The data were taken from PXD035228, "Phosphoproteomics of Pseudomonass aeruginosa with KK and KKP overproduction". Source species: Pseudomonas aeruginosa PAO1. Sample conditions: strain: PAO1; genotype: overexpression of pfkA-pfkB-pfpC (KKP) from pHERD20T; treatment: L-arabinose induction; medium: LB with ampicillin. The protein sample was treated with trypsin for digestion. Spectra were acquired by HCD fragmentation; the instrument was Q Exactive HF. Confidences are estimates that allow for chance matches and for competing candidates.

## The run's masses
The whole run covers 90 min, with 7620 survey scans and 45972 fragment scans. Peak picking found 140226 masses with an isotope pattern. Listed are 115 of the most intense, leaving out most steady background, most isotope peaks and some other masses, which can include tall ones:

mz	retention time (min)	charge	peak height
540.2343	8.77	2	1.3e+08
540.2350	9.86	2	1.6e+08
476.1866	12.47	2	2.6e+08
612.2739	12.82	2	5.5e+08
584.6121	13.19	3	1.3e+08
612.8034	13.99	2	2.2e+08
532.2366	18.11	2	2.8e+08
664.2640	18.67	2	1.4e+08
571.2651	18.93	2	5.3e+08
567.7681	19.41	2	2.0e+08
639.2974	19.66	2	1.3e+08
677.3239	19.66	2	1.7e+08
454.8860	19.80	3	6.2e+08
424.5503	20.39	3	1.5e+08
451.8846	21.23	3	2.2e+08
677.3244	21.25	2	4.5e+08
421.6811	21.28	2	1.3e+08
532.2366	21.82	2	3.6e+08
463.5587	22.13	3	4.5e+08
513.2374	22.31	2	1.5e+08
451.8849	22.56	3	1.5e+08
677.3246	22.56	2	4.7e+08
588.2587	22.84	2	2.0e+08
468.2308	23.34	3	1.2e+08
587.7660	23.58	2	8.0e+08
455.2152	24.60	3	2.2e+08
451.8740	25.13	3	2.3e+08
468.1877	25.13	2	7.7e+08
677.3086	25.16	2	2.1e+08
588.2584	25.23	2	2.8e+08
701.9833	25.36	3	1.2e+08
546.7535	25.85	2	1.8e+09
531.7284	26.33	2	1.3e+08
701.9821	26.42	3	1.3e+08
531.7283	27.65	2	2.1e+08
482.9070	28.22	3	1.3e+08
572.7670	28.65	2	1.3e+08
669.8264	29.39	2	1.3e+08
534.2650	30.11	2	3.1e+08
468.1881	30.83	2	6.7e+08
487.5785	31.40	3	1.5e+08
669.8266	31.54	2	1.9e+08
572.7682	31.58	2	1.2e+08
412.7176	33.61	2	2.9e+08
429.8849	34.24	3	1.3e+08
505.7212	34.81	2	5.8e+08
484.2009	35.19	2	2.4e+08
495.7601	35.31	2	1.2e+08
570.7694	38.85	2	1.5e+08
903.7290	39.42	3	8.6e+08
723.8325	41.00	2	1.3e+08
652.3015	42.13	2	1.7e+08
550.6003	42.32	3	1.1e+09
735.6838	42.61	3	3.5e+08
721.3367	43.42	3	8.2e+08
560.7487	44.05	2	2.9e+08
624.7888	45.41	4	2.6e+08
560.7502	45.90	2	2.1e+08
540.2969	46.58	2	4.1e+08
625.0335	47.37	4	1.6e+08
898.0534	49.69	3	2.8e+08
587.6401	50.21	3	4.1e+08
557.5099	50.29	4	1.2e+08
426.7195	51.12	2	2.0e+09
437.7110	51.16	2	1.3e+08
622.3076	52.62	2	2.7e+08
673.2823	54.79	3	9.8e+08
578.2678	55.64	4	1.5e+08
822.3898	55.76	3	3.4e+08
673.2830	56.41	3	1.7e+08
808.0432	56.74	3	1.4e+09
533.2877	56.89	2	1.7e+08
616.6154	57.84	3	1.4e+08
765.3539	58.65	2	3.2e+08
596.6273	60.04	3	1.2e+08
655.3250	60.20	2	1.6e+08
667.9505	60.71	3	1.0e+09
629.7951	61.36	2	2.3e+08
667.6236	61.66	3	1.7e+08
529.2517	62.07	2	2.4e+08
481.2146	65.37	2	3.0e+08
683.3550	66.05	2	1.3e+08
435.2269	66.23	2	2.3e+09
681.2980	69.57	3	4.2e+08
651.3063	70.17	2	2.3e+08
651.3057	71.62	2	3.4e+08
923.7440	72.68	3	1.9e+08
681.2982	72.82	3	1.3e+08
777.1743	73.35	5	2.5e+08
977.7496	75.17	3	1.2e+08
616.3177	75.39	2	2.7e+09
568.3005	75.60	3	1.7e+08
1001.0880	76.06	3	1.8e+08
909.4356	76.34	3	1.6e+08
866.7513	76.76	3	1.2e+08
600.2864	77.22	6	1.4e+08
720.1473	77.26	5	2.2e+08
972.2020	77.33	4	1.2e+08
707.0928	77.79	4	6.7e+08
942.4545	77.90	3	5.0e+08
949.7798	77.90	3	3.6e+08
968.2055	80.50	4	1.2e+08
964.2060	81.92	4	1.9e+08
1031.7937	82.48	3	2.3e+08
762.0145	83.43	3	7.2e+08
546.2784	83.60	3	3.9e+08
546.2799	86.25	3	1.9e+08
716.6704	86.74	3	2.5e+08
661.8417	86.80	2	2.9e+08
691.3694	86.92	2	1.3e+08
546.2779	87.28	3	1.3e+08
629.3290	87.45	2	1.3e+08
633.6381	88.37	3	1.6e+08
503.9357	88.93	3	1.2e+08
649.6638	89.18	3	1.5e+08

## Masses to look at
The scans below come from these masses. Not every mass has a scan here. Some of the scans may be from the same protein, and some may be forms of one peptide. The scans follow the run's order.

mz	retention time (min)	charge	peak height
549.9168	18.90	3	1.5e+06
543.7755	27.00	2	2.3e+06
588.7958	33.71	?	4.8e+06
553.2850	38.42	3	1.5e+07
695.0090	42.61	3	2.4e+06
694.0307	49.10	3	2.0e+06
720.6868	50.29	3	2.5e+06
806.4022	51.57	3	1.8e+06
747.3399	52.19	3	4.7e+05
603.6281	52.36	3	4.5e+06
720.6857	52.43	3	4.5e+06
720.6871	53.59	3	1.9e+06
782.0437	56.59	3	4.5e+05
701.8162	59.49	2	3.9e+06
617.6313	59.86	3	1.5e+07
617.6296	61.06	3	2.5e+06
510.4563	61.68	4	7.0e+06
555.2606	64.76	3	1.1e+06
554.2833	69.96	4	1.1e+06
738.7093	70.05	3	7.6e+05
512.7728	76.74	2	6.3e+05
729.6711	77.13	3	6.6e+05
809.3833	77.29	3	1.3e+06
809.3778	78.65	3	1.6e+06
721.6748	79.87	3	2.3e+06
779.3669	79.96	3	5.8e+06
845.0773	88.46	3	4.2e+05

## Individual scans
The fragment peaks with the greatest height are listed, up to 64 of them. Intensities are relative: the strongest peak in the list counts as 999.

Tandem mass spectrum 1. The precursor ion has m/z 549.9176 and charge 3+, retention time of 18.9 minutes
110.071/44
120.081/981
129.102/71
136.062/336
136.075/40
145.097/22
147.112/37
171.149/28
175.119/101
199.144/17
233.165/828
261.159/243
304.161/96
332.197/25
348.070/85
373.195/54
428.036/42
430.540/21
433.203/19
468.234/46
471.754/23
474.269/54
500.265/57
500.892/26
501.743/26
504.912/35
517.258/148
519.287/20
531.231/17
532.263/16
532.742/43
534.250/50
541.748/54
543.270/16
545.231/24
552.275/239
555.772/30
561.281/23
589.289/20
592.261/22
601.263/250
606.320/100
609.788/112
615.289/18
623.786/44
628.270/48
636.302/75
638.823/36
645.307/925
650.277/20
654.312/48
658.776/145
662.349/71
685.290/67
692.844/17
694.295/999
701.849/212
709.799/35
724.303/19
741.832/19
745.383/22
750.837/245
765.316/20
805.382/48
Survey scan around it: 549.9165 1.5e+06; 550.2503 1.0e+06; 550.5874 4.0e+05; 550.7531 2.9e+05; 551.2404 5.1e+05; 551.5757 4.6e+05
Best candidate: FLADSRDT[+79.9663]KTEER [firm]
From: Succinate dehydrogenase iron-sulfur subunit (sdhB, Q9I3D4)
Ions assigned:
y1 +R: 175.119
y2 +E: 304.161
y3 +E: 433.203
y5 +KT: 662.349
y9^2: 601.263
y10^2 +D: 658.776
y11^2 +A: 694.295
y12^2 +L: 750.837
y12^3: 500.892
b2 +FL: 261.159
b3 +A: 332.197
b5 +DS: 534.250
b7 +RD: 805.382
y6-98: 745.383
y6-98^2: 373.195
y9-98^2: 552.275
y9-18^2: 592.261
y10-98^2: 609.788
y11-98^2: 645.307
y11-18^2: 685.290
y12-98^2: 701.849
y12-18^2: 741.832
a2: 233.165
precursor-98^3: 517.258
imm. F: 120.081

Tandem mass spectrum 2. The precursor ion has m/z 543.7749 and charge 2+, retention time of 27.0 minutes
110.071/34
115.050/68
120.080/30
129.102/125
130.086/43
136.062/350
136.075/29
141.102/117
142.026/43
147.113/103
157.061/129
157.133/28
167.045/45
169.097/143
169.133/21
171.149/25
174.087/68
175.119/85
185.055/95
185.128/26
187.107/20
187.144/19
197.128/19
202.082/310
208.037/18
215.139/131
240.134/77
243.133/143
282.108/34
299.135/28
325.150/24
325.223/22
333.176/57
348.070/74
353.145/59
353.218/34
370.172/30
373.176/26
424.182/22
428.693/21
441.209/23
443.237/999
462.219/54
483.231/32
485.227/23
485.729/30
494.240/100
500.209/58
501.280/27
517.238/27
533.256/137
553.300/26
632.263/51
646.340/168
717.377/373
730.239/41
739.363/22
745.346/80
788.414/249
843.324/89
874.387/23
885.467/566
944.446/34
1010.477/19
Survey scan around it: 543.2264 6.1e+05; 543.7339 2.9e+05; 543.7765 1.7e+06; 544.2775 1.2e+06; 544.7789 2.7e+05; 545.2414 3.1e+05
Best candidate: SNPAALAEGEK [firm]
From: DNA-binding dual transcriptional regulator OmpR (amgR, Q9HTY9)
Ions assigned:
y1 +K: 147.113
y3 +GE: 333.176
y4 +E: 462.219
y5 +A: 533.256
y6 +L: 646.340
y7 +A: 717.377
y8 +A: 788.414
y9 +P: 885.467
y9^2: 443.237
b2 +SN: 202.082
b3 +P: 299.135
b4 +A: 370.172
b5 +A: 441.209
y1-18: 129.102
y1-17: 130.086
b2-17: 185.055
b3-17: 282.108
b4-17: 353.145
b5-17: 424.182
a2: 174.087
internal PA-28: 141.102
internal AL-28: 157.133
internal PA: 169.097
internal AL: 185.128
internal PAA: 240.134
internal PAAL: 353.218
internal PAALAE: 553.300

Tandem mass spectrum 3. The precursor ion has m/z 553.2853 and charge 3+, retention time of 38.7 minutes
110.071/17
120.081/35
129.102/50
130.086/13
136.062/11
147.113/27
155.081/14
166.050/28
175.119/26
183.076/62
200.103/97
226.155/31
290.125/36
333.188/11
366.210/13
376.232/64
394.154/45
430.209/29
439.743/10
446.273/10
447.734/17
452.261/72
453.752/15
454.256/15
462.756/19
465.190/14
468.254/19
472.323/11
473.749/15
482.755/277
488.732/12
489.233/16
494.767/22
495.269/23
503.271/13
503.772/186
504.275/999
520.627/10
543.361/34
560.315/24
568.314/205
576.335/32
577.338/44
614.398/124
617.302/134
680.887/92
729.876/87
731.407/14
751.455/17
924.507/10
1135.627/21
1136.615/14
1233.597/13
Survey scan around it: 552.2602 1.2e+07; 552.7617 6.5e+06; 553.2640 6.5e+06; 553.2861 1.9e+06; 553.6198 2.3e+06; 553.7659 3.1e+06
Best candidate: no reliable match

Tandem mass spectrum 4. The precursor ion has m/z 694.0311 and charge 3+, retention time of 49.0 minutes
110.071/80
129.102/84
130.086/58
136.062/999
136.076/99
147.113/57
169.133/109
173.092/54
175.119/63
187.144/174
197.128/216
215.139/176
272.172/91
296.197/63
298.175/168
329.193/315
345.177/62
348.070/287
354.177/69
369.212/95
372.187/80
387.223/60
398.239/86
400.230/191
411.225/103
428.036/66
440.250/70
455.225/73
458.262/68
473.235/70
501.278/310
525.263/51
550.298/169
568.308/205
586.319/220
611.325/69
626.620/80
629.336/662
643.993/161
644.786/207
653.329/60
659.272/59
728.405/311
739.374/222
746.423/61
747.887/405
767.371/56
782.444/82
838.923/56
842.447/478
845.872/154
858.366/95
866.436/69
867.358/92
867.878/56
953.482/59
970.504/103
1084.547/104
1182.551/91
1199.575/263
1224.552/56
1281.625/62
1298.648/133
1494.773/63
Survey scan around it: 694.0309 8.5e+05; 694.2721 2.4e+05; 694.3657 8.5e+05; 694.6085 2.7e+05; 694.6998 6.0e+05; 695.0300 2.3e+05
Best candidate: LTTAAGAPVVDNQNVQTAGPR [firm]
From: Catalase A (katA, O52762)
Ions assigned:
y1 +R: 175.119
y2 +P: 272.172
y3 +G: 329.193
y4 +A: 400.230
y5 +T: 501.278
y6 +Q: 629.336
y7 +V: 728.405
y8 +N: 842.447
y9 +Q: 970.504
y10 +N: 1084.547
y11 +D: 1199.575
y12 +V: 1298.648
y14 +PV: 1494.773
y14^2: 747.887
b2 +LT: 215.139
b4 +TA: 387.223
b5 +A: 458.262
b7 +GA: 586.319
b9 +PV: 782.444
y6-18: 611.325
y9-17: 953.482
y11-17: 1182.551
y12-17: 1281.625
y14-17^2: 739.374
y17-17^2: 838.923
b2-18: 197.128
b3-18: 298.175
b4-18: 369.212
b5-18: 440.250
b7-18: 568.308
a2: 187.144
internal TA: 173.092
internal PVV: 296.197
internal TTAA: 345.177
internal PVVD: 411.225
internal PVVDN: 525.263
internal PVVDNQ: 653.329

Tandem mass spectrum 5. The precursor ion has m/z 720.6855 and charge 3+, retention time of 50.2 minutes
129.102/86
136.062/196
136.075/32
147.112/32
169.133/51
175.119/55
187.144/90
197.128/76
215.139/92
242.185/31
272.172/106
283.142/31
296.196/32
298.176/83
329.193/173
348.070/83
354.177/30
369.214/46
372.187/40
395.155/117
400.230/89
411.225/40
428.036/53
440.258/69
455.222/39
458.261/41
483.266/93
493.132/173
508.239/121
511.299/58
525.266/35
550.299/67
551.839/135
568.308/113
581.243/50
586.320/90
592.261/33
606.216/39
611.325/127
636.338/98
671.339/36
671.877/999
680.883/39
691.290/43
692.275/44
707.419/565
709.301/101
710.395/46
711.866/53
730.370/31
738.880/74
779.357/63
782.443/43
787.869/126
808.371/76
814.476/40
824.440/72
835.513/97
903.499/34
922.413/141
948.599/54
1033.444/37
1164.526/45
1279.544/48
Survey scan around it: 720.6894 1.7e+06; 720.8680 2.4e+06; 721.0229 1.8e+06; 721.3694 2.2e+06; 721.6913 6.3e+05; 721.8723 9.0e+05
Compared with scan 4, this peptide measures about 79.96 Da heavier. The peaks in common include that scan's b2, b5, b7, b9, y1, y2, y3 and y4. Moved by the same mass: that scan's y5 to 581.243, y6 to 709.301, y7 to 808.371, y8 to 922.413, y11 to 1279.544.
Best candidate: LTTAAGAPVVDNQNVQT[+79.9663]AGPR [firm]
From: Catalase A (katA, O52762)
Ions assigned:
y1 +R: 175.119
y2 +P: 272.172
y3 +G: 329.193
y4 +A: 400.230
y5 +T[+79.9663]: 581.243
y6 +Q: 709.301
y7 +V: 808.371
y8 +N: 922.413
y11 +DNQ: 1279.544
y14^2 +PVV: 787.869
b2 +LT: 215.139
b5 +TAA: 458.261
b7 +GA: 586.320
b9 +PV: 782.443
y5-98: 483.266
y6-98: 611.325
y6-18: 691.290
y6-17: 692.275
y7-98: 710.395
y8-98: 824.440
y9-17: 1033.444
y14-98^2: 738.880
y14-17^2: 779.357
b2-18: 197.128
b3-18: 298.176
b4-18: 369.214
b7-18: 568.308
a2: 187.144
internal PVV: 296.196
internal PVVD: 411.225
internal PVVDN: 525.266

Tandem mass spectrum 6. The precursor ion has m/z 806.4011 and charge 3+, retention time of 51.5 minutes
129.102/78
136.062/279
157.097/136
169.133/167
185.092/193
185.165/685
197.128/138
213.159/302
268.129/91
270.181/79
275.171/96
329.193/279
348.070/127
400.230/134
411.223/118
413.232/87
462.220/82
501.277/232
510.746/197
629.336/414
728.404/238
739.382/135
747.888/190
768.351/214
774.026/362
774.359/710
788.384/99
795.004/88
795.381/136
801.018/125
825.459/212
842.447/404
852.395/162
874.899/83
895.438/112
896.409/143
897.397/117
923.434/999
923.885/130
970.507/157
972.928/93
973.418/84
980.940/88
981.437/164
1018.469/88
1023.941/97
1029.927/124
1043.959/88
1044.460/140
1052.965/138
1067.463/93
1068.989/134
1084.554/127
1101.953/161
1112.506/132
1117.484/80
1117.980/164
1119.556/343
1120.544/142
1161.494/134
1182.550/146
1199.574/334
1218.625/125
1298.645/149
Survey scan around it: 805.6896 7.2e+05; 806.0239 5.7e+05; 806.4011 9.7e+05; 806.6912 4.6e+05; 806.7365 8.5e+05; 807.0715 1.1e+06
Best candidate: TRLT[+79.9663]TAAGAPVVDNQNVQTAGPR [tentative] or TRLTT[+79.9663]AAGAPVVDNQNVQTAGPR [speculative] or T[+79.9663]RLTTAAGAPVVDNQNVQTAGPR [speculative]
From: Catalase A (katA, O52762)
Ions assigned (first sequence):
y3 +GPR: 329.193
y4 +A: 400.230
y5 +T: 501.277
y6 +Q: 629.336
y7 +V: 728.404
y8 +N: 842.447
y9 +Q: 970.507
y10 +N: 1084.554
y11 +D: 1199.574
y12 +V: 1298.645
y14^2 +PV: 747.888
b7: 795.381
b8 +G: 852.395
b9 +A: 923.434
b9^2: 462.220
b10^2 +P: 510.746
b11 +V: 1119.556
b12 +V: 1218.625
b15^2 +DNQ: 788.384
y11-17: 1182.550
b9-98: 825.459
b9-98^2: 413.232
a9: 895.438
internal PV-28: 169.133
internal PV: 197.128
internal PVVD: 411.223

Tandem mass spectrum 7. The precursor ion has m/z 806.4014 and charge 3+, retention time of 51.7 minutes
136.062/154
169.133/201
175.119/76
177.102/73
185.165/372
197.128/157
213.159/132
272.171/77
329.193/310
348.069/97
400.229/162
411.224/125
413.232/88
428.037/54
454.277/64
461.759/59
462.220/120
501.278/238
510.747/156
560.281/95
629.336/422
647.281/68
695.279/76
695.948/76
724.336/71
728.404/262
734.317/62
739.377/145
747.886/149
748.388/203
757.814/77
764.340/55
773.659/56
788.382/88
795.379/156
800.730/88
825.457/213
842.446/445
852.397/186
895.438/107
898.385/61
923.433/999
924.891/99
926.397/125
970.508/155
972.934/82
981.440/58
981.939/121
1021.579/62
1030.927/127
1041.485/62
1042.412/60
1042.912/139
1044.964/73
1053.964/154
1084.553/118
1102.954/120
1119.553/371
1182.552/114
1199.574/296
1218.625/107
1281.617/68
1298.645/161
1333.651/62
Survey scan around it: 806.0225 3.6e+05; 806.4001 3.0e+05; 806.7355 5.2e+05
Compared with scan 5, this peptide measures about 257.15 Da heavier. Shared peaks include scan 5's y1, y2, y3 and y4.
Best candidate: TRLT[+79.9663]TAAGAPVVDNQNVQTAGPR [tentative] or TRLTT[+79.9663]AAGAPVVDNQNVQTAGPR [speculative] or T[+79.9663]RLTTAAGAPVVDNQNVQTAGPR [speculative]
From: Catalase A (katA, O52762)
Ions assigned (first sequence):
y1 +R: 175.119
y2 +P: 272.171
y3 +G: 329.193
y4 +A: 400.229
y5 +T: 501.278
y6 +Q: 629.336
y7 +V: 728.404
y8 +N: 842.446
y9 +Q: 970.508
y10 +N: 1084.553
y11 +D: 1199.574
y12 +V: 1298.645
y14^2 +PV: 747.886
b6: 724.336
b7 +A: 795.379
b8 +G: 852.397
b9 +A: 923.433
b9^2: 462.220
b10^2 +P: 510.747
b11 +V: 1119.553
b11^2: 560.281
b12 +V: 1218.625
b13 +D: 1333.651
b15^2 +NQ: 788.382
y11-17: 1182.552
y12-17: 1281.617
b4-98: 454.277
b9-98: 825.457
b9-98^2: 413.232
b10-98^2: 461.759
b11-98: 1021.579
a9: 895.438
precursor-17^3: 800.730
internal PV-28: 169.133
internal PV: 197.128
internal PVVD: 411.224
y14^2 13C: 748.388

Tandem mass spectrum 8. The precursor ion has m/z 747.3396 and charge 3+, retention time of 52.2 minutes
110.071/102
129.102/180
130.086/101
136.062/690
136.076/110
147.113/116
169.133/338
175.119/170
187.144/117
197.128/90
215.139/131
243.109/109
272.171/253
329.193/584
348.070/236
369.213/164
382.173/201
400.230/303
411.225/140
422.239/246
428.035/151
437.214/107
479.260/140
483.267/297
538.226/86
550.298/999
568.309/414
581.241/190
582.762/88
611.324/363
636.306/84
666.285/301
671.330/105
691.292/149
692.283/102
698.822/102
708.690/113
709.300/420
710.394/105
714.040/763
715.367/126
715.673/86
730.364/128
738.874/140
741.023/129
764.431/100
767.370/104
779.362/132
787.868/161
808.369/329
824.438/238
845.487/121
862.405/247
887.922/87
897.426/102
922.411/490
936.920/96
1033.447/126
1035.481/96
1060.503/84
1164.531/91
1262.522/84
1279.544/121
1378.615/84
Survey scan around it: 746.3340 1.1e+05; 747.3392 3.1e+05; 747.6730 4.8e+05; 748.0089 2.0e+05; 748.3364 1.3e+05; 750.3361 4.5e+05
Relative to scan 5, the neutral mass is about 79.96 Da heavier. Shared peaks include scan 5's y3, y4, y5, y6, y7, y8, y11 and y14^2. Moved by the same mass: scan 5's b5 to 538.226, b7 to 666.285, b9 to 862.405.
Best candidate: LTT[+79.9663]AAGAPVVDNQNVQT[+79.9663]AGPR [good] or LT[+79.9663]TAAGAPVVDNQNVQT[+79.9663]AGPR [speculative]
From: Catalase A (katA, O52762)
Ions assigned (first sequence):
y1 +R: 175.119
y2 +P: 272.171
y3 +G: 329.193
y4 +A: 400.230
y5 +T[+79.9663]: 581.241
y6 +Q: 709.300
y7 +V: 808.369
y8 +N: 922.411
y10^2 +NQ: 582.762
y11 +D: 1279.544
y12 +V: 1378.615
y14^2 +PV: 787.868
b2 +LT: 215.139
b5 +T[+79.9663]AA: 538.226
b7 +GA: 666.285
b9 +PV: 862.405
y5-98: 483.267
y6-98: 611.324
y6-18: 691.292
y7-98: 710.394
y8-98: 824.438
y9-17: 1033.447
y11-17: 1262.522
y14-98^2: 738.874
y14-17^2: 779.362
b2-18: 197.128
b4-98: 369.213
b7-98: 568.309
b9-98: 764.431
a2: 187.144
internal NQ: 243.109
internal PVVD: 411.225

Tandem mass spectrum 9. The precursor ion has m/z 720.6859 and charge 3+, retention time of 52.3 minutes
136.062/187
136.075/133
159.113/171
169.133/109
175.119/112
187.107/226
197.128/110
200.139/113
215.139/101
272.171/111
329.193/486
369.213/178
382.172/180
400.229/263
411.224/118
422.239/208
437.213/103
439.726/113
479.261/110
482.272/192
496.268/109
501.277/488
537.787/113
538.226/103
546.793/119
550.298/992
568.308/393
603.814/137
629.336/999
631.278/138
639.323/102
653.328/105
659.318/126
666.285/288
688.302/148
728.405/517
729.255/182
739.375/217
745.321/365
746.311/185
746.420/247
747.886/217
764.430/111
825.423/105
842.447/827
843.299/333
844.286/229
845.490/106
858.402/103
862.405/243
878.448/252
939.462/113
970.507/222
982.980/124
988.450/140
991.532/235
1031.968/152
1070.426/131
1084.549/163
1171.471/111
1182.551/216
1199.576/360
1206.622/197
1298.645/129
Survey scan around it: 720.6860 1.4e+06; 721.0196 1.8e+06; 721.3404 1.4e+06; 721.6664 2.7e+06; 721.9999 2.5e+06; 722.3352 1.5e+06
Same precursor as scan 5, but 2 min later. A modification may sit on another residue here, which would move the fragments between the two sites. Recurring here: scan 5's b2, y1, y2, y3 and y4.
Best candidate: LTT[+79.9663]AAGAPVVDNQNVQTAGPR [good] or LT[+79.9663]TAAGAPVVDNQNVQTAGPR [speculative]
From: Catalase A (katA, O52762)
Ions assigned (first sequence):
y1 +R: 175.119
y2 +P: 272.171
y3 +G: 329.193
y4 +A: 400.229
y5 +T: 501.277
y6 +Q: 629.336
y7 +V: 728.405
y8 +N: 842.447
y9 +Q: 970.507
y10 +N: 1084.549
y11 +D: 1199.576
y12 +V: 1298.645
y14^2 +PV: 747.886
b2 +LT: 215.139
b5 +T[+79.9663]AA: 538.226
b7 +GA: 666.285
b9 +PV: 862.405
y8-17: 825.423
y11-17: 1182.551
y14-17^2: 739.375
b2-18: 197.128
b4-98: 369.213
b7-98: 568.308
b8-18: 745.321
b9-98: 764.430
internal PVVD: 411.224
internal PVVDNQ: 653.328

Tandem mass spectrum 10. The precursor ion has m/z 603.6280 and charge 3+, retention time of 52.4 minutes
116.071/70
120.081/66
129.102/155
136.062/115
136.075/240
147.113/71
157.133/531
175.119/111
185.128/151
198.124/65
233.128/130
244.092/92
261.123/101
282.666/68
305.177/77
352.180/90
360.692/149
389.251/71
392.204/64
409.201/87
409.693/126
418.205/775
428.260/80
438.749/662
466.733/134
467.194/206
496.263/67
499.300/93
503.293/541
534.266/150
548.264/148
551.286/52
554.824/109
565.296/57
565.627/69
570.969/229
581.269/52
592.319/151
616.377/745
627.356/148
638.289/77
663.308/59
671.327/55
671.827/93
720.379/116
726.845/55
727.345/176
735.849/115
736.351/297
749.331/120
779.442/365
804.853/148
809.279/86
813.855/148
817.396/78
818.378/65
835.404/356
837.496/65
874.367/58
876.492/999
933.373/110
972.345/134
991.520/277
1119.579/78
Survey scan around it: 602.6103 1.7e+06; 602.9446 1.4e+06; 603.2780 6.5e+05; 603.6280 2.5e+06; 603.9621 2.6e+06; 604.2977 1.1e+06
Best candidate: S[+79.9663]KGHSLQDPYLNTLR [good] or SKGHS[+79.9663]LQDPYLNTLR [speculative]
From: RNA-binding protein Hfq (hfq, Q9HUM0)
Ions assigned (first sequence):
y1 +R: 175.119
y3 +TL: 389.251
y4 +N: 503.293
y5 +L: 616.377
y6 +Y: 779.442
y7 +P: 876.492
y7^2: 438.749
y8 +D: 991.520
y8^2: 496.263
y9 +Q: 1119.579
b8: 933.373
b8^2: 467.194
y9-18^2: 551.286
b2-98: 198.124
b4-98: 392.204
b6-98: 592.319
b7-98: 720.379
b7-98^2: 360.692
b8-98: 835.404
b8-98^2: 418.205
b9-98^2: 466.733
b10-98^2: 548.264
precursor-98^3: 570.969
internal PY-28: 233.128
internal QD: 244.092
internal PY: 261.123
imm. Y: 136.075

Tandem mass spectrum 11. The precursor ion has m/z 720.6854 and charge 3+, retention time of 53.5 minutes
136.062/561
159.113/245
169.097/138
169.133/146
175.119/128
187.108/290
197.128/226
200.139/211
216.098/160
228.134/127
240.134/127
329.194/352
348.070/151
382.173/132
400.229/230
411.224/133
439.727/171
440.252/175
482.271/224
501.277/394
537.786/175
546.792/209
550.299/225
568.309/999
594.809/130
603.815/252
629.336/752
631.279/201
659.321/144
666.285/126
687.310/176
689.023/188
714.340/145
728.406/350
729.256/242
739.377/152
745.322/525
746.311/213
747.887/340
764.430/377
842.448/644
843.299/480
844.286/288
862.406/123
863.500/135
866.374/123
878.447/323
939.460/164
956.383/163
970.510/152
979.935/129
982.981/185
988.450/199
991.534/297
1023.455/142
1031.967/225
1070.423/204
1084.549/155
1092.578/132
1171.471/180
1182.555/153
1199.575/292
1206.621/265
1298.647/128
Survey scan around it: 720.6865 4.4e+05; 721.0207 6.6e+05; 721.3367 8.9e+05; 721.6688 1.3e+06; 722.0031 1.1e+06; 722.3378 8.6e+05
The same precursor as scan 5, but 3 min later. A modification may sit on another residue here, which would move the fragments between the two sites. Recurring here: scan 5's y1, y3 and y4.
Best candidate: LT[+79.9663]TAAGAPVVDNQNVQTAGPR [fair] or LTT[+79.9663]AAGAPVVDNQNVQTAGPR [speculative]
From: Catalase A (katA, O52762)
Ions assigned (first sequence):
y1 +R: 175.119
y3 +GP: 329.194
y4 +A: 400.229
y5 +T: 501.277
y6 +Q: 629.336
y7 +V: 728.406
y8 +N: 842.448
y9 +Q: 970.510
y10 +N: 1084.549
y11 +D: 1199.575
y12 +V: 1298.647
y14^2 +PV: 747.887
b7: 666.285
b9 +PV: 862.406
y11-17: 1182.555
y14-17^2: 739.377
b2-98: 197.128
b5-98: 440.252
b7-98: 568.309
b8-18: 745.322
b9-98: 764.430
b10-98: 863.500
b12-98: 1092.578
internal AP: 169.097
internal VQ-28: 200.139
internal VQ: 228.134
internal PVVD: 411.224

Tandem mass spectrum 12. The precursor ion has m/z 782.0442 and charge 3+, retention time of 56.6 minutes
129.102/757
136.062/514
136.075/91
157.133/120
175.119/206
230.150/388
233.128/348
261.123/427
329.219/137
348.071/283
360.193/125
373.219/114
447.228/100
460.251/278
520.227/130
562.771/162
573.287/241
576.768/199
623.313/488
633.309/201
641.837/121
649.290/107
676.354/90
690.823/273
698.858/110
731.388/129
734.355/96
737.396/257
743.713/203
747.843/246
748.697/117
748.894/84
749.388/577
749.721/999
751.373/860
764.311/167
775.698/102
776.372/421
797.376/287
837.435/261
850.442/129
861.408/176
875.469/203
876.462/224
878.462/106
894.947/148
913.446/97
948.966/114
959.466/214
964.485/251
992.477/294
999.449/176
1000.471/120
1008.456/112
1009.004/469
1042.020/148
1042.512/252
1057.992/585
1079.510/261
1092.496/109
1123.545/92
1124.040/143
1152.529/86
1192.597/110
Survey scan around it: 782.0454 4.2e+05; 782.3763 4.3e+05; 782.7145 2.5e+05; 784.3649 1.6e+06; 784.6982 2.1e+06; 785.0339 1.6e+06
Best candidate: TKVEDT[+79.9663]RELLDNVQYSPTR [firm]
From: DNA polymerase III subunit gamma/tau (dnaX, Q9I3I1)
Ions assigned:
y1 +R: 175.119
y3 +PT: 373.219
y4 +S: 460.251
y5 +Y: 623.313
y6 +Q: 751.373
y7 +V: 850.442
y8 +N: 964.485
y9 +D: 1079.510
y10 +L: 1192.597
y16^2: 1008.456
y17^2 +V: 1057.992
b2 +TK: 230.150
b3 +V: 329.219
b5 +ED: 573.287
b8^2 +T[+79.9663]RE: 520.227
b9 +L: 1152.529
b9^2: 576.768
b10^2 +L: 633.309
b11^2 +D: 690.823
b12^2 +N: 747.843
b13^2 +V: 797.376
b14^2 +Q: 861.408
y14-98^2: 837.435
y15-98^2: 894.947
y16-98^2: 959.466
y16-18^2: 999.449
y17-98^2: 1009.004
b11-98^2: 641.837
b12-98^2: 698.858
precursor-98^3: 749.388
precursor-17^3: 776.372
imm. Y: 136.075
precursor-98^3 13C: 749.721

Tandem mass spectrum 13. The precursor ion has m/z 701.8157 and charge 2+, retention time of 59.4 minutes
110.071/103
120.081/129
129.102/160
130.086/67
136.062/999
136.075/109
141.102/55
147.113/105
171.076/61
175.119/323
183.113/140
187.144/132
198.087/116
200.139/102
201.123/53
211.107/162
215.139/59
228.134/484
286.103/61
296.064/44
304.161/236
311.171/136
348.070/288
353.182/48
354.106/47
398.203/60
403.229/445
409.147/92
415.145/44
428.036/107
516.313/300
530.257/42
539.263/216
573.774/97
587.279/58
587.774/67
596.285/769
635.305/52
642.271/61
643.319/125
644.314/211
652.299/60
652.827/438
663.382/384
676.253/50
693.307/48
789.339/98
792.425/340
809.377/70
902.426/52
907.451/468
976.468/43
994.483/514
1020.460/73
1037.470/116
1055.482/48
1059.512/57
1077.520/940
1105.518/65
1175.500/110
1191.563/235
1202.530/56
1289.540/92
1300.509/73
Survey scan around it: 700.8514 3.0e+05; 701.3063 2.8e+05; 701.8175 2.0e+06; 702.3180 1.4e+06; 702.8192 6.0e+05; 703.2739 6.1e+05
Best candidate: INT[+79.9663]SDEFIVER [firm]
From: Anthraniloyl-CoA anthraniloyltransferase (pqsD, P20582)
Ions assigned:
y1 +R: 175.119
y2 +E: 304.161
y3 +V: 403.229
y4 +I: 516.313
y5 +F: 663.382
y6 +E: 792.425
y7 +D: 907.451
y8 +S: 994.483
y9 +T[+79.9663]: 1175.500
y10 +N: 1289.540
b2 +IN: 228.134
b3 +T[+79.9663]: 409.147
y8-18: 976.468
y9-98: 1077.520
y9-98^2: 539.263
y10-98: 1191.563
y10-98^2: 596.285
b2-17: 211.107
b3-98: 311.171
b4-98: 398.203
b6-98: 642.271
b7-98: 789.339
b8-98: 902.426
a2: 200.139
precursor-98^2: 652.827
precursor-17^2: 693.307
internal NT[+79.9663]: 296.064
imm. F: 120.081

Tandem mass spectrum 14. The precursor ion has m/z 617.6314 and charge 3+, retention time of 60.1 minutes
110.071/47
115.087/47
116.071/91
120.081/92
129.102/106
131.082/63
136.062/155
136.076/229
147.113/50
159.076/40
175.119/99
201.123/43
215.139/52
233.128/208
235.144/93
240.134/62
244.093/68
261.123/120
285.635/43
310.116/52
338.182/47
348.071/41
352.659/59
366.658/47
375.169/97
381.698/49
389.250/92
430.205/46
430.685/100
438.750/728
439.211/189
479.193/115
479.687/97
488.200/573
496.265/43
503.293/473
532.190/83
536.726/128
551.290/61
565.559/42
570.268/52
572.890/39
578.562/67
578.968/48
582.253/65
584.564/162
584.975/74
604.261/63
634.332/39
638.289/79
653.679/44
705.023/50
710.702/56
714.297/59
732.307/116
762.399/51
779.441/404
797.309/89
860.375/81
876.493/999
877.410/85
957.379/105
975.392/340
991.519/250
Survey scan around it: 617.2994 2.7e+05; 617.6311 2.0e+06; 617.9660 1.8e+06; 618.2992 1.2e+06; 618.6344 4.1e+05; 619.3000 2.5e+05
Relative to scan 10, this peptide measures about 42.01 Da heavier. Shared peaks include that scan's y1, y3, y4, y6, y7, y7^2, y8 and y8^2. Moved by the same mass, divided by the ion's charge: that scan's b8 to 975.392, b8^2 to 488.200.
Best candidate: [+42.0106]-S[+79.9663]KGHSLQDPYLNTLR [good]
From: RNA-binding protein Hfq (hfq, Q9HUM0)
Ions assigned:
y1 +R: 175.119
y3 +TL: 389.250
y4 +N: 503.293
y6 +YL: 779.441
y7 +P: 876.493
y7^2: 438.750
y8 +D: 991.519
y8^2: 496.265
b4: 532.190
b5^2 +S: 310.116
b6 +L: 732.307
b6^2: 366.658
b7^2 +Q: 430.685
b8 +D: 975.392
b8^2: 488.200
b9^2 +P: 536.726
y9-18^2: 551.290
b2-98: 240.134
b6-98: 634.332
b6-18: 714.297
b7-98^2: 381.698
b8-98: 877.410
b8-18: 957.379
b8-98^2: 439.211
b8-18^2: 479.193
b8-17^2: 479.687
precursor-98^3: 584.975
internal SL: 201.123
internal TL: 215.139
internal PY-28: 233.128
internal QD: 244.093
internal PY: 261.123
internal HSL: 338.182
imm. H: 110.071
imm. Y: 136.076

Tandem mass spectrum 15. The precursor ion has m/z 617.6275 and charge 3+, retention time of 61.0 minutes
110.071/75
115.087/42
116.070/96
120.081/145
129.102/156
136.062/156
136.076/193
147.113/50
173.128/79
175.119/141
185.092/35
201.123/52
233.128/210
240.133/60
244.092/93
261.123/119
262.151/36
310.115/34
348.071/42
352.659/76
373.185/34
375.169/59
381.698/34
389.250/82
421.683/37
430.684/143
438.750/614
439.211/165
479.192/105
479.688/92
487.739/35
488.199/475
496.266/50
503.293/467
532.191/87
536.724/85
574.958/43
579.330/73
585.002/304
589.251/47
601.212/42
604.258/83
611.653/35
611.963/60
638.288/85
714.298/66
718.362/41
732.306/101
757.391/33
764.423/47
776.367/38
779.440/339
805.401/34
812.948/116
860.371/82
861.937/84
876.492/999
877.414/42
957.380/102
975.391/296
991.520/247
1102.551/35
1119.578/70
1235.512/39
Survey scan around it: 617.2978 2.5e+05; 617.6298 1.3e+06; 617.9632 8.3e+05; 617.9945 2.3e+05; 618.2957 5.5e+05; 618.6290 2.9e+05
Same precursor as scan 14. Shared peaks include that scan's y1, y3, y4, y6, y7, y7^2, y8 and y8^2.
Best candidate: [+42.0106]-S[+79.9663]KGHSLQDPYLNTLR [firm]
From: RNA-binding protein Hfq (hfq, Q9HUM0)
Ions assigned:
y1 +R: 175.119
y3 +TL: 389.250
y4 +N: 503.293
y6 +YL: 779.440
y7 +P: 876.492
y7^2: 438.750
y8 +D: 991.520
y8^2: 496.266
y9 +Q: 1119.578
y13^2: 757.391
b4: 532.191
b5^2 +S: 310.115
b6 +L: 732.306
b7 +Q: 860.371
b7^2: 430.684
b8 +D: 975.391
b8^2: 488.199
b9^2 +P: 536.724
b10 +Y: 1235.512
y9-17: 1102.551
b2-98: 240.133
b5-18: 601.212
b5-98^2: 261.123
b6-18: 714.298
b7-98^2: 381.698
b7-18^2: 421.683
b8-98: 877.414
b8-18: 957.380
b8-98^2: 439.211
b8-18^2: 479.192
b8-17^2: 479.688
b9-98^2: 487.739
internal SL-28: 173.128
internal SL: 201.123
internal QD: 244.092
imm. H: 110.071
imm. Y: 136.076

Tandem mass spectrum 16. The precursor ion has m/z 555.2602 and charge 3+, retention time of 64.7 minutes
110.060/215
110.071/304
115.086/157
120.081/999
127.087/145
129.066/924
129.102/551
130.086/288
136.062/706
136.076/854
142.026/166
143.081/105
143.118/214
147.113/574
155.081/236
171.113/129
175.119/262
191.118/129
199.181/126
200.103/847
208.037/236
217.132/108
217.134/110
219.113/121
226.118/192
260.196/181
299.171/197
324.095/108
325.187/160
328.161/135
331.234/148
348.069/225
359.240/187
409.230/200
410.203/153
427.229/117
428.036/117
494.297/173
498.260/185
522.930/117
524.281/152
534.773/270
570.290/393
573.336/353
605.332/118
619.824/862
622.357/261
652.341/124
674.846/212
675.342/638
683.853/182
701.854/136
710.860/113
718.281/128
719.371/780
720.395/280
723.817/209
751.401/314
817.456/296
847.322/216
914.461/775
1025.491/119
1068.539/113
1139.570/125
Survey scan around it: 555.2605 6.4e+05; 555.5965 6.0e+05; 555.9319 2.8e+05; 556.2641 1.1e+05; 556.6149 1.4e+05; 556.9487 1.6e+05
Best candidate: no confident match

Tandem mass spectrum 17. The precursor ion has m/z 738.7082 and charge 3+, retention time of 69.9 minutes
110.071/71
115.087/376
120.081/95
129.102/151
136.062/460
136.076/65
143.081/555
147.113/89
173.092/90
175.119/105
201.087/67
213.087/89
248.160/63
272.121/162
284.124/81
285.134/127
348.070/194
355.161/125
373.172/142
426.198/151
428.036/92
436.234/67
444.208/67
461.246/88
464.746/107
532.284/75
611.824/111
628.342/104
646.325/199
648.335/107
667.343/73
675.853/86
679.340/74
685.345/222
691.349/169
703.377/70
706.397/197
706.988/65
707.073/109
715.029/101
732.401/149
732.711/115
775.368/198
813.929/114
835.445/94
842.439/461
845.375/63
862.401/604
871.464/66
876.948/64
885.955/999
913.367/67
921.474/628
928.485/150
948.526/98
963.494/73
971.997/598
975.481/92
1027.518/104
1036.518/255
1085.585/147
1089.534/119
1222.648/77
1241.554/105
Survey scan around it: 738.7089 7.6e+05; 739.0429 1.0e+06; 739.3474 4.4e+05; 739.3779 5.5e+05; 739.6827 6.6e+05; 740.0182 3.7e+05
Best candidate: AAETASGYIQHHLQNLTFGR [firm]
From: ATP synthase subunit a (atpB, Q9HT14)
Ions assigned:
y1 +R: 175.119
y7: 835.445
y8 +L: 948.526
y9 +H: 1085.585
y10 +H: 1222.648
y10^2: 611.824
y11^2 +Q: 675.853
y12^2 +I: 732.401
y13^2 +Y: 813.929
y14^2 +G: 842.439
y15^2 +S: 885.955
y16^2 +A: 921.474
y17^2 +T: 971.997
y17^3: 648.335
y18^2 +E: 1036.518
y18^3: 691.349
y19^3 +A: 715.029
b2 +AA: 143.081
b3 +E: 272.121
b4 +T: 373.172
b5 +A: 444.208
y11-17^2: 667.343
y15-18^2: 876.948
y18-18^2: 1027.518
b4-18: 355.161
b5-18: 426.198
a2: 115.087
internal TA: 173.092
internal AE: 201.087
imm. H: 110.071
imm. F: 120.081
imm. Y: 136.076

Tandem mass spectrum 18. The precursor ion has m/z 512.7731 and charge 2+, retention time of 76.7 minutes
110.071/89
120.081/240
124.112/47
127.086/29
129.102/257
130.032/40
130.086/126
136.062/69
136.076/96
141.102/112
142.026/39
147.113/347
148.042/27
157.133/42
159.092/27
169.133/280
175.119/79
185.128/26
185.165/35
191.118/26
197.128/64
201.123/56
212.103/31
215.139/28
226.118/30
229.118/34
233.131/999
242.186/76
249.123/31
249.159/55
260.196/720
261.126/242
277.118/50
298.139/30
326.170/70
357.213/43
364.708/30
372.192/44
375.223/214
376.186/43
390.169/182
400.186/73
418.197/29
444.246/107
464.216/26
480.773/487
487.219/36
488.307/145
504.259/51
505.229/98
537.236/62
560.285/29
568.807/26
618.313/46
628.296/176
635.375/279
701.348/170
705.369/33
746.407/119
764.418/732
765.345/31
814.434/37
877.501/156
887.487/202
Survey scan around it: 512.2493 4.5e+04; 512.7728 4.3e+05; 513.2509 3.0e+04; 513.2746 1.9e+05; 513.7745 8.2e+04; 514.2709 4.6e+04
Best candidate: M[+15.9949]IEFIDLK [firm]
From: UDP-2-acetamido-2-deoxy-3-oxo-D-glucuronate aminotransferase (wbpE, Q9HZ76)
Ions assigned:
y1 +K: 147.113
y2 +L: 260.196
y3 +D: 375.223
y4 +I: 488.307
y5 +F: 635.375
y6 +E: 764.418
y7 +I: 877.501
b2 +M[+15.9949]I: 261.126
b3 +E: 390.169
b4 +F: 537.236
b6 +ID: 765.345
y1-18: 129.102
y1-17: 130.086
y2-18: 242.186
y3-18: 357.213
y6-18: 746.407
b2-64: 197.128
b3-64: 326.170
b6-64: 701.348
b7-64: 814.434
a2: 233.131
precursor-64^2: 480.773
precursor-17^2: 504.259
internal ID-28: 201.123
internal ID: 229.118
internal EF-28: 249.123
internal EF: 277.118
internal FID: 376.186
internal EFID: 505.229
imm. F: 120.081

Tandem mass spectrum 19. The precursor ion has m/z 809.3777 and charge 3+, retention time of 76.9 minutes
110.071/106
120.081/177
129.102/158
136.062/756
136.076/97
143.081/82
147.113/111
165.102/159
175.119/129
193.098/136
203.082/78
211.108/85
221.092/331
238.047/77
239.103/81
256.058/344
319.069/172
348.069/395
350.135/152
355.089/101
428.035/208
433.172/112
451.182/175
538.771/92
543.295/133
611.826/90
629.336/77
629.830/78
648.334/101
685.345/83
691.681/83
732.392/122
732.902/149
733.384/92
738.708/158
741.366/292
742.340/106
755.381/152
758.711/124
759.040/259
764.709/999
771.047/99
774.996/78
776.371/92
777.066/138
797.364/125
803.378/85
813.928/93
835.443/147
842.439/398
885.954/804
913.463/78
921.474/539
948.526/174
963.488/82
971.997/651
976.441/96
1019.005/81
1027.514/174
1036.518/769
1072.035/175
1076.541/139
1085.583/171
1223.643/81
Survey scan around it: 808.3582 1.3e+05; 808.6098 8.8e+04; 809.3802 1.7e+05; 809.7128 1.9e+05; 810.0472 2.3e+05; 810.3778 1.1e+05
Best candidate: MAAET[+79.9663]ASGYIQHHLQNLTFGR via the M+1 peak [firm]
From: ATP synthase subunit a (atpB, Q9HT14)
Ions assigned:
y1 +R: 175.119
y7: 835.443
y8 +L: 948.526
y9 +H: 1085.583
y9^2: 543.295
y10^2 +H: 611.826
y12^2 +IQ: 732.392
y13^2 +Y: 813.928
y14^2 +G: 842.439
y15^2 +S: 885.954
y16^2 +A: 921.474
b2 +MA: 203.082
y18-98^2: 1027.514
imm. H: 110.071
imm. F: 120.081
imm. Y: 136.076

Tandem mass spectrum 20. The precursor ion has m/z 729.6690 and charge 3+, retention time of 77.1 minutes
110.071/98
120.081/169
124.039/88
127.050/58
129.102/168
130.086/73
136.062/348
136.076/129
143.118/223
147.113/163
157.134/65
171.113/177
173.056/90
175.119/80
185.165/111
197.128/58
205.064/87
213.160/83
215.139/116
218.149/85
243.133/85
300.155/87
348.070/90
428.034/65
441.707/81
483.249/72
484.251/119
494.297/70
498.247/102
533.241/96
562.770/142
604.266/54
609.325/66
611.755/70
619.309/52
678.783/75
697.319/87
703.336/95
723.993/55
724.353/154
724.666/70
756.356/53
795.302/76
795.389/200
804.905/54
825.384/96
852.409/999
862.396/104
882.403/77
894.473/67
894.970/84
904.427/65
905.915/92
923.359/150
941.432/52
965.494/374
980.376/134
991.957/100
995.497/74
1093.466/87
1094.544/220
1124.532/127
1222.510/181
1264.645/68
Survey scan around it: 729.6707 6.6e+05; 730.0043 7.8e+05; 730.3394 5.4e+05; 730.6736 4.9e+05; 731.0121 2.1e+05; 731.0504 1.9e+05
Best candidate: GDEGS[+79.9663]RIQGLELGADDYLAK [firm]
From: DNA-binding dual transcriptional regulator OmpR (amgR, Q9HTY9)
Ions assigned:
y1 +K: 147.113
y2 +A: 218.149
y4 +YL: 494.297
y5 +D: 609.325
y6 +D: 724.353
y7 +A: 795.389
y8 +G: 852.409
y9 +L: 965.494
y9^2: 483.249
y10 +E: 1094.544
y12 +GL: 1264.645
b2 +GD: 173.056
b7: 795.302
b8 +Q: 923.359
b9 +G: 980.376
b10 +L: 1093.466
b11 +E: 1222.510
b11^2: 611.755
y1-18: 129.102
y1-17: 130.086
y17-98^2: 894.473
b7-98: 697.319
b8-98: 825.384
b9-98: 882.403
b9-98^2: 441.707
b10-98: 995.497
b10-98^2: 498.247
b11-98: 1124.532
b11-98^2: 562.770
b12-98^2: 619.309
precursor-17^3: 723.993
internal GL-28: 143.118
internal GL: 171.113
internal LE-28: 215.139
internal LE: 243.133
internal GLE: 300.155
imm. Y: 136.076
y17-98^2 13C: 894.970

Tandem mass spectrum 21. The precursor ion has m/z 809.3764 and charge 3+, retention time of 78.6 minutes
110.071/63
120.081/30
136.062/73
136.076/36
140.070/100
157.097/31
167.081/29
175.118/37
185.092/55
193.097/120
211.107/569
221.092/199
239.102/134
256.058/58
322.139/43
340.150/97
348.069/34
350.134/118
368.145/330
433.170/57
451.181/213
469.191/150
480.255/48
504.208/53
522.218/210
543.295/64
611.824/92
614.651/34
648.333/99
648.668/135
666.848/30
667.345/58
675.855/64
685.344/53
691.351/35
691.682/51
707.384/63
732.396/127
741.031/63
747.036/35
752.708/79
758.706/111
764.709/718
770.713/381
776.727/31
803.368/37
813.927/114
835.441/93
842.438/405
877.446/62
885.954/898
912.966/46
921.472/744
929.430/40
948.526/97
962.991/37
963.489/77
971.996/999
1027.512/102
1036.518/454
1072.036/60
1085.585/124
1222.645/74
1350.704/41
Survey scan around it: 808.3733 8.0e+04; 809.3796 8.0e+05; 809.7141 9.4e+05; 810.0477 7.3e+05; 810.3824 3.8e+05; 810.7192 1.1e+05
Best candidate: MAAET[+79.9663]ASGYIQHHLQNLTFGR via the M+1 peak [firm]
From: ATP synthase subunit a (atpB, Q9HT14)
Ions assigned:
y1 +R: 175.118
y4 +TFG: 480.255
y6 +NL: 707.384
y7 +Q: 835.441
y8 +L: 948.526
y9 +H: 1085.585
y9^2: 543.295
y10 +H: 1222.645
y10^2: 611.824
y11 +Q: 1350.704
y11^2: 675.855
y12^2 +I: 732.396
y13^2 +Y: 813.927
y14^2 +G: 842.438
y15^2 +S: 885.954
y16^2 +A: 921.472
y11-18^2: 666.848
y11-17^2: 667.345
y15-17^2: 877.446
y16-17^2: 912.966
y17-98^2: 962.991
y18-98^2: 1027.512
precursor-17^3: 803.368
imm. H: 110.071
imm. F: 120.081
imm. Y: 136.076
y17-98^2 13C: 963.489

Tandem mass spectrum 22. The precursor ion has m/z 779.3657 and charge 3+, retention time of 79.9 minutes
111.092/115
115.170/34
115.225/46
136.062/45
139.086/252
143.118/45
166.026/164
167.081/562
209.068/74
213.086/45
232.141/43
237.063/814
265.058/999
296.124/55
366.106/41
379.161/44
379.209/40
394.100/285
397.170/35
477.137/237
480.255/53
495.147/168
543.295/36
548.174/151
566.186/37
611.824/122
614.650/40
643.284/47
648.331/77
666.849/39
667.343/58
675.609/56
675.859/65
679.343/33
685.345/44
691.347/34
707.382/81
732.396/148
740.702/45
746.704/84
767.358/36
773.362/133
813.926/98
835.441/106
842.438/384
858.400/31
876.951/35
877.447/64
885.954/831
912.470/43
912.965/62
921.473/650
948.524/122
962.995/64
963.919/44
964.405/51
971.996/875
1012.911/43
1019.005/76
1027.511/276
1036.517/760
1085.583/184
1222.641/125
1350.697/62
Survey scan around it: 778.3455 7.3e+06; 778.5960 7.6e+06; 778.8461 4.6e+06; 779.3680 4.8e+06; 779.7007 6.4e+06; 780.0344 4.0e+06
Against scan 17, this peptide measures about 121.97 Da heavier. Recurring here: scan 17's y10, y10^2, y11^2, y12^2, y13^2, y14^2, y15^2 and y16^2. Moved by the same mass: scan 17's b4 to 495.147, b5 to 566.186.
Best candidate: [+42.0106]-AAET[+79.9663]ASGYIQHHLQNLTFGR [firm]
From: ATP synthase subunit a (atpB, Q9HT14)
Ions assigned:
y2 +GR: 232.141
y3 +F: 379.209
y4 +T: 480.255
y6 +NL: 707.382
y7 +Q: 835.441
y8 +L: 948.524
y9 +H: 1085.583
y9^2: 543.295
y10 +H: 1222.641
y10^2: 611.824
y11 +Q: 1350.697
y11^2: 675.859
y12^2 +I: 732.396
y13^2 +Y: 813.926
y14^2 +G: 842.438
y15^2 +S: 885.954
y16^2 +A: 921.473
b4: 495.147
b5 +A: 566.186
y11-18^2: 666.849
y11-17^2: 667.343
y15-18^2: 876.951
y15-17^2: 877.447
y16-18^2: 912.470
y16-17^2: 912.965
y17-98^2: 962.995
y18-98^2: 1027.511
b2-18: 167.081
b3-18: 296.124
b4-98: 397.170
b4-18: 477.137
b5-18: 548.174
precursor-98^3: 746.704
precursor-18^3: 773.362
internal ASGY: 379.161

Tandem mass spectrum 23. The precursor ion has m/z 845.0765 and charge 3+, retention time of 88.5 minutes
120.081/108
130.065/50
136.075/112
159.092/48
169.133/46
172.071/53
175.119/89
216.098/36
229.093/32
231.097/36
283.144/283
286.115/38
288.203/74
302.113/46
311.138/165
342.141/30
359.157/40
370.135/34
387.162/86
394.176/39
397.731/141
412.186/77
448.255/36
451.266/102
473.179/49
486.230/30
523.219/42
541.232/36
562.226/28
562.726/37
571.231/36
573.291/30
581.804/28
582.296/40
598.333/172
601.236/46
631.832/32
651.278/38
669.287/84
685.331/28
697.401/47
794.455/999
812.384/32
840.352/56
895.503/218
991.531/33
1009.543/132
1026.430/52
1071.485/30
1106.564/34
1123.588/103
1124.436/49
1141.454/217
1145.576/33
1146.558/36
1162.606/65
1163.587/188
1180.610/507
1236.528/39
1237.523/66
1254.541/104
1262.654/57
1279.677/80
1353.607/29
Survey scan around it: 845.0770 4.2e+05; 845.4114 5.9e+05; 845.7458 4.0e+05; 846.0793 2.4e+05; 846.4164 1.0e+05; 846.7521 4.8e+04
Best candidate: FYTEQGNWDLVGNNTPVFYLR [firm]
From: Catalase A (katA, O52762)
Ions assigned:
y1 +R: 175.119
y2 +L: 288.203
y3 +Y: 451.266
y4 +F: 598.333
y5 +V: 697.401
y6 +P: 794.455
y6^2: 397.731
y7 +T: 895.503
y7^2: 448.255
y8 +N: 1009.543
y9 +N: 1123.588
y10 +G: 1180.610
y11 +V: 1279.677
b2 +FY: 311.138
b3 +T: 412.186
b4 +E: 541.232
b5 +Q: 669.287
b7 +GN: 840.352
b8 +W: 1026.430
b9 +D: 1141.454
b10 +L: 1254.541
b11 +V: 1353.607
y8-18: 991.531
y9-17: 1106.564
y10-18: 1162.606
y10-17: 1163.587
y10-18^2: 581.804
y10-17^2: 582.296
y11-17: 1262.654
y11-17^2: 631.832
b3-18: 394.176
b4-18: 523.219
b5-18: 651.278
b9-17: 1124.436
b10-18: 1236.528
b10-17: 1237.523
a2: 283.144
internal GN: 172.071
internal NT: 216.098
internal NN: 229.093
internal TE: 231.097
internal GNN: 286.115
internal WD: 302.113
internal TEQ: 359.157
internal GNNT: 387.162
internal GNWD: 473.179
imm. F: 120.081
imm. Y: 136.075
imm. W: 159.092

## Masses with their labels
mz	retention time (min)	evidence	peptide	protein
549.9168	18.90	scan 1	FLADSRDT[+79.9663]KTEER	sdhB
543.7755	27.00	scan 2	SNPAALAEGEK	amgR
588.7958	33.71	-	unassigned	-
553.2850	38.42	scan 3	unassigned	-
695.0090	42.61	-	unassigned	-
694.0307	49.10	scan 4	LTTAAGAPVVDNQNVQTAGPR	katA
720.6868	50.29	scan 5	LTTAAGAPVVDNQNVQT[+79.9663]AGPR	katA
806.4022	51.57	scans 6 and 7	TRLT[+79.9663]TAAGAPVVDNQNVQTAGPR (site uncertain)	katA
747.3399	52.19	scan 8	LTT[+79.9663]AAGAPVVDNQNVQT[+79.9663]AGPR (site uncertain)	katA
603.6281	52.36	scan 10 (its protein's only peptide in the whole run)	S[+79.9663]KGHSLQDPYLNTLR (site uncertain)	hfq (rests on one peptide)
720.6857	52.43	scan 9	LTT[+79.9663]AAGAPVVDNQNVQTAGPR (site uncertain)	katA
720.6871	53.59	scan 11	LT[+79.9663]TAAGAPVVDNQNVQTAGPR (site uncertain)	katA
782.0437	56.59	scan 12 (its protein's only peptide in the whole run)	TKVEDT[+79.9663]RELLDNVQYSPTR	dnaX (rests on one peptide)
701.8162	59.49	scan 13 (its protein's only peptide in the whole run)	INT[+79.9663]SDEFIVER	pqsD (rests on one peptide)
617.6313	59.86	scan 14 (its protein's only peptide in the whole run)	[+42.0106]-S[+79.9663]KGHSLQDPYLNTLR	hfq (rests on one peptide)
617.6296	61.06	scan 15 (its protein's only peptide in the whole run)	[+42.0106]-S[+79.9663]KGHSLQDPYLNTLR	hfq (rests on one peptide)
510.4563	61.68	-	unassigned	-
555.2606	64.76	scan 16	unassigned	-
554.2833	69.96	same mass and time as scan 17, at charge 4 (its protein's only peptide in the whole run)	AAETASGYIQHHLQNLTFGR	atpB (rests on one peptide)
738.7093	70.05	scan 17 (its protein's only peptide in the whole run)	AAETASGYIQHHLQNLTFGR	atpB (rests on one peptide)
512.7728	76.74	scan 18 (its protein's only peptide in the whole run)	M[+15.9949]IEFIDLK	wbpE (rests on one peptide)
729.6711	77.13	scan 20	GDEGS[+79.9663]RIQGLELGADDYLAK	amgR
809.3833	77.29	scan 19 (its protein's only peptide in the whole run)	MAAET[+79.9663]ASGYIQHHLQNLTFGR via the M+1 peak	atpB (rests on one peptide)
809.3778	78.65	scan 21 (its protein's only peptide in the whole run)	MAAET[+79.9663]ASGYIQHHLQNLTFGR via the M+1 peak	atpB (rests on one peptide)
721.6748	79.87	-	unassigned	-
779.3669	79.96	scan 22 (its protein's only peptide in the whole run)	[+42.0106]-AAET[+79.9663]ASGYIQHHLQNLTFGR	atpB (rests on one peptide)
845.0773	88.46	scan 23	FYTEQGNWDLVGNNTPVFYLR	katA

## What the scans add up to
- Scans 2 and 20: 2 peptides of DNA-binding dual transcriptional regulator OmpR (amgR, Q9HTY9). These scans cover residues 2-12 and 92-111 of its 247 residues.
- Scans 4, 5, 6, 7, 8, 9, 11 and 23: 3 peptides of Catalase A (katA, O52762). These scans cover residues 5-27 and 116-136 of its 482 residues.
- Scans 17, 19, 21 and 22: 2 peptides of ATP synthase subunit a (atpB, Q9HT14). These scans cover residues 1-21 of its 289 residues.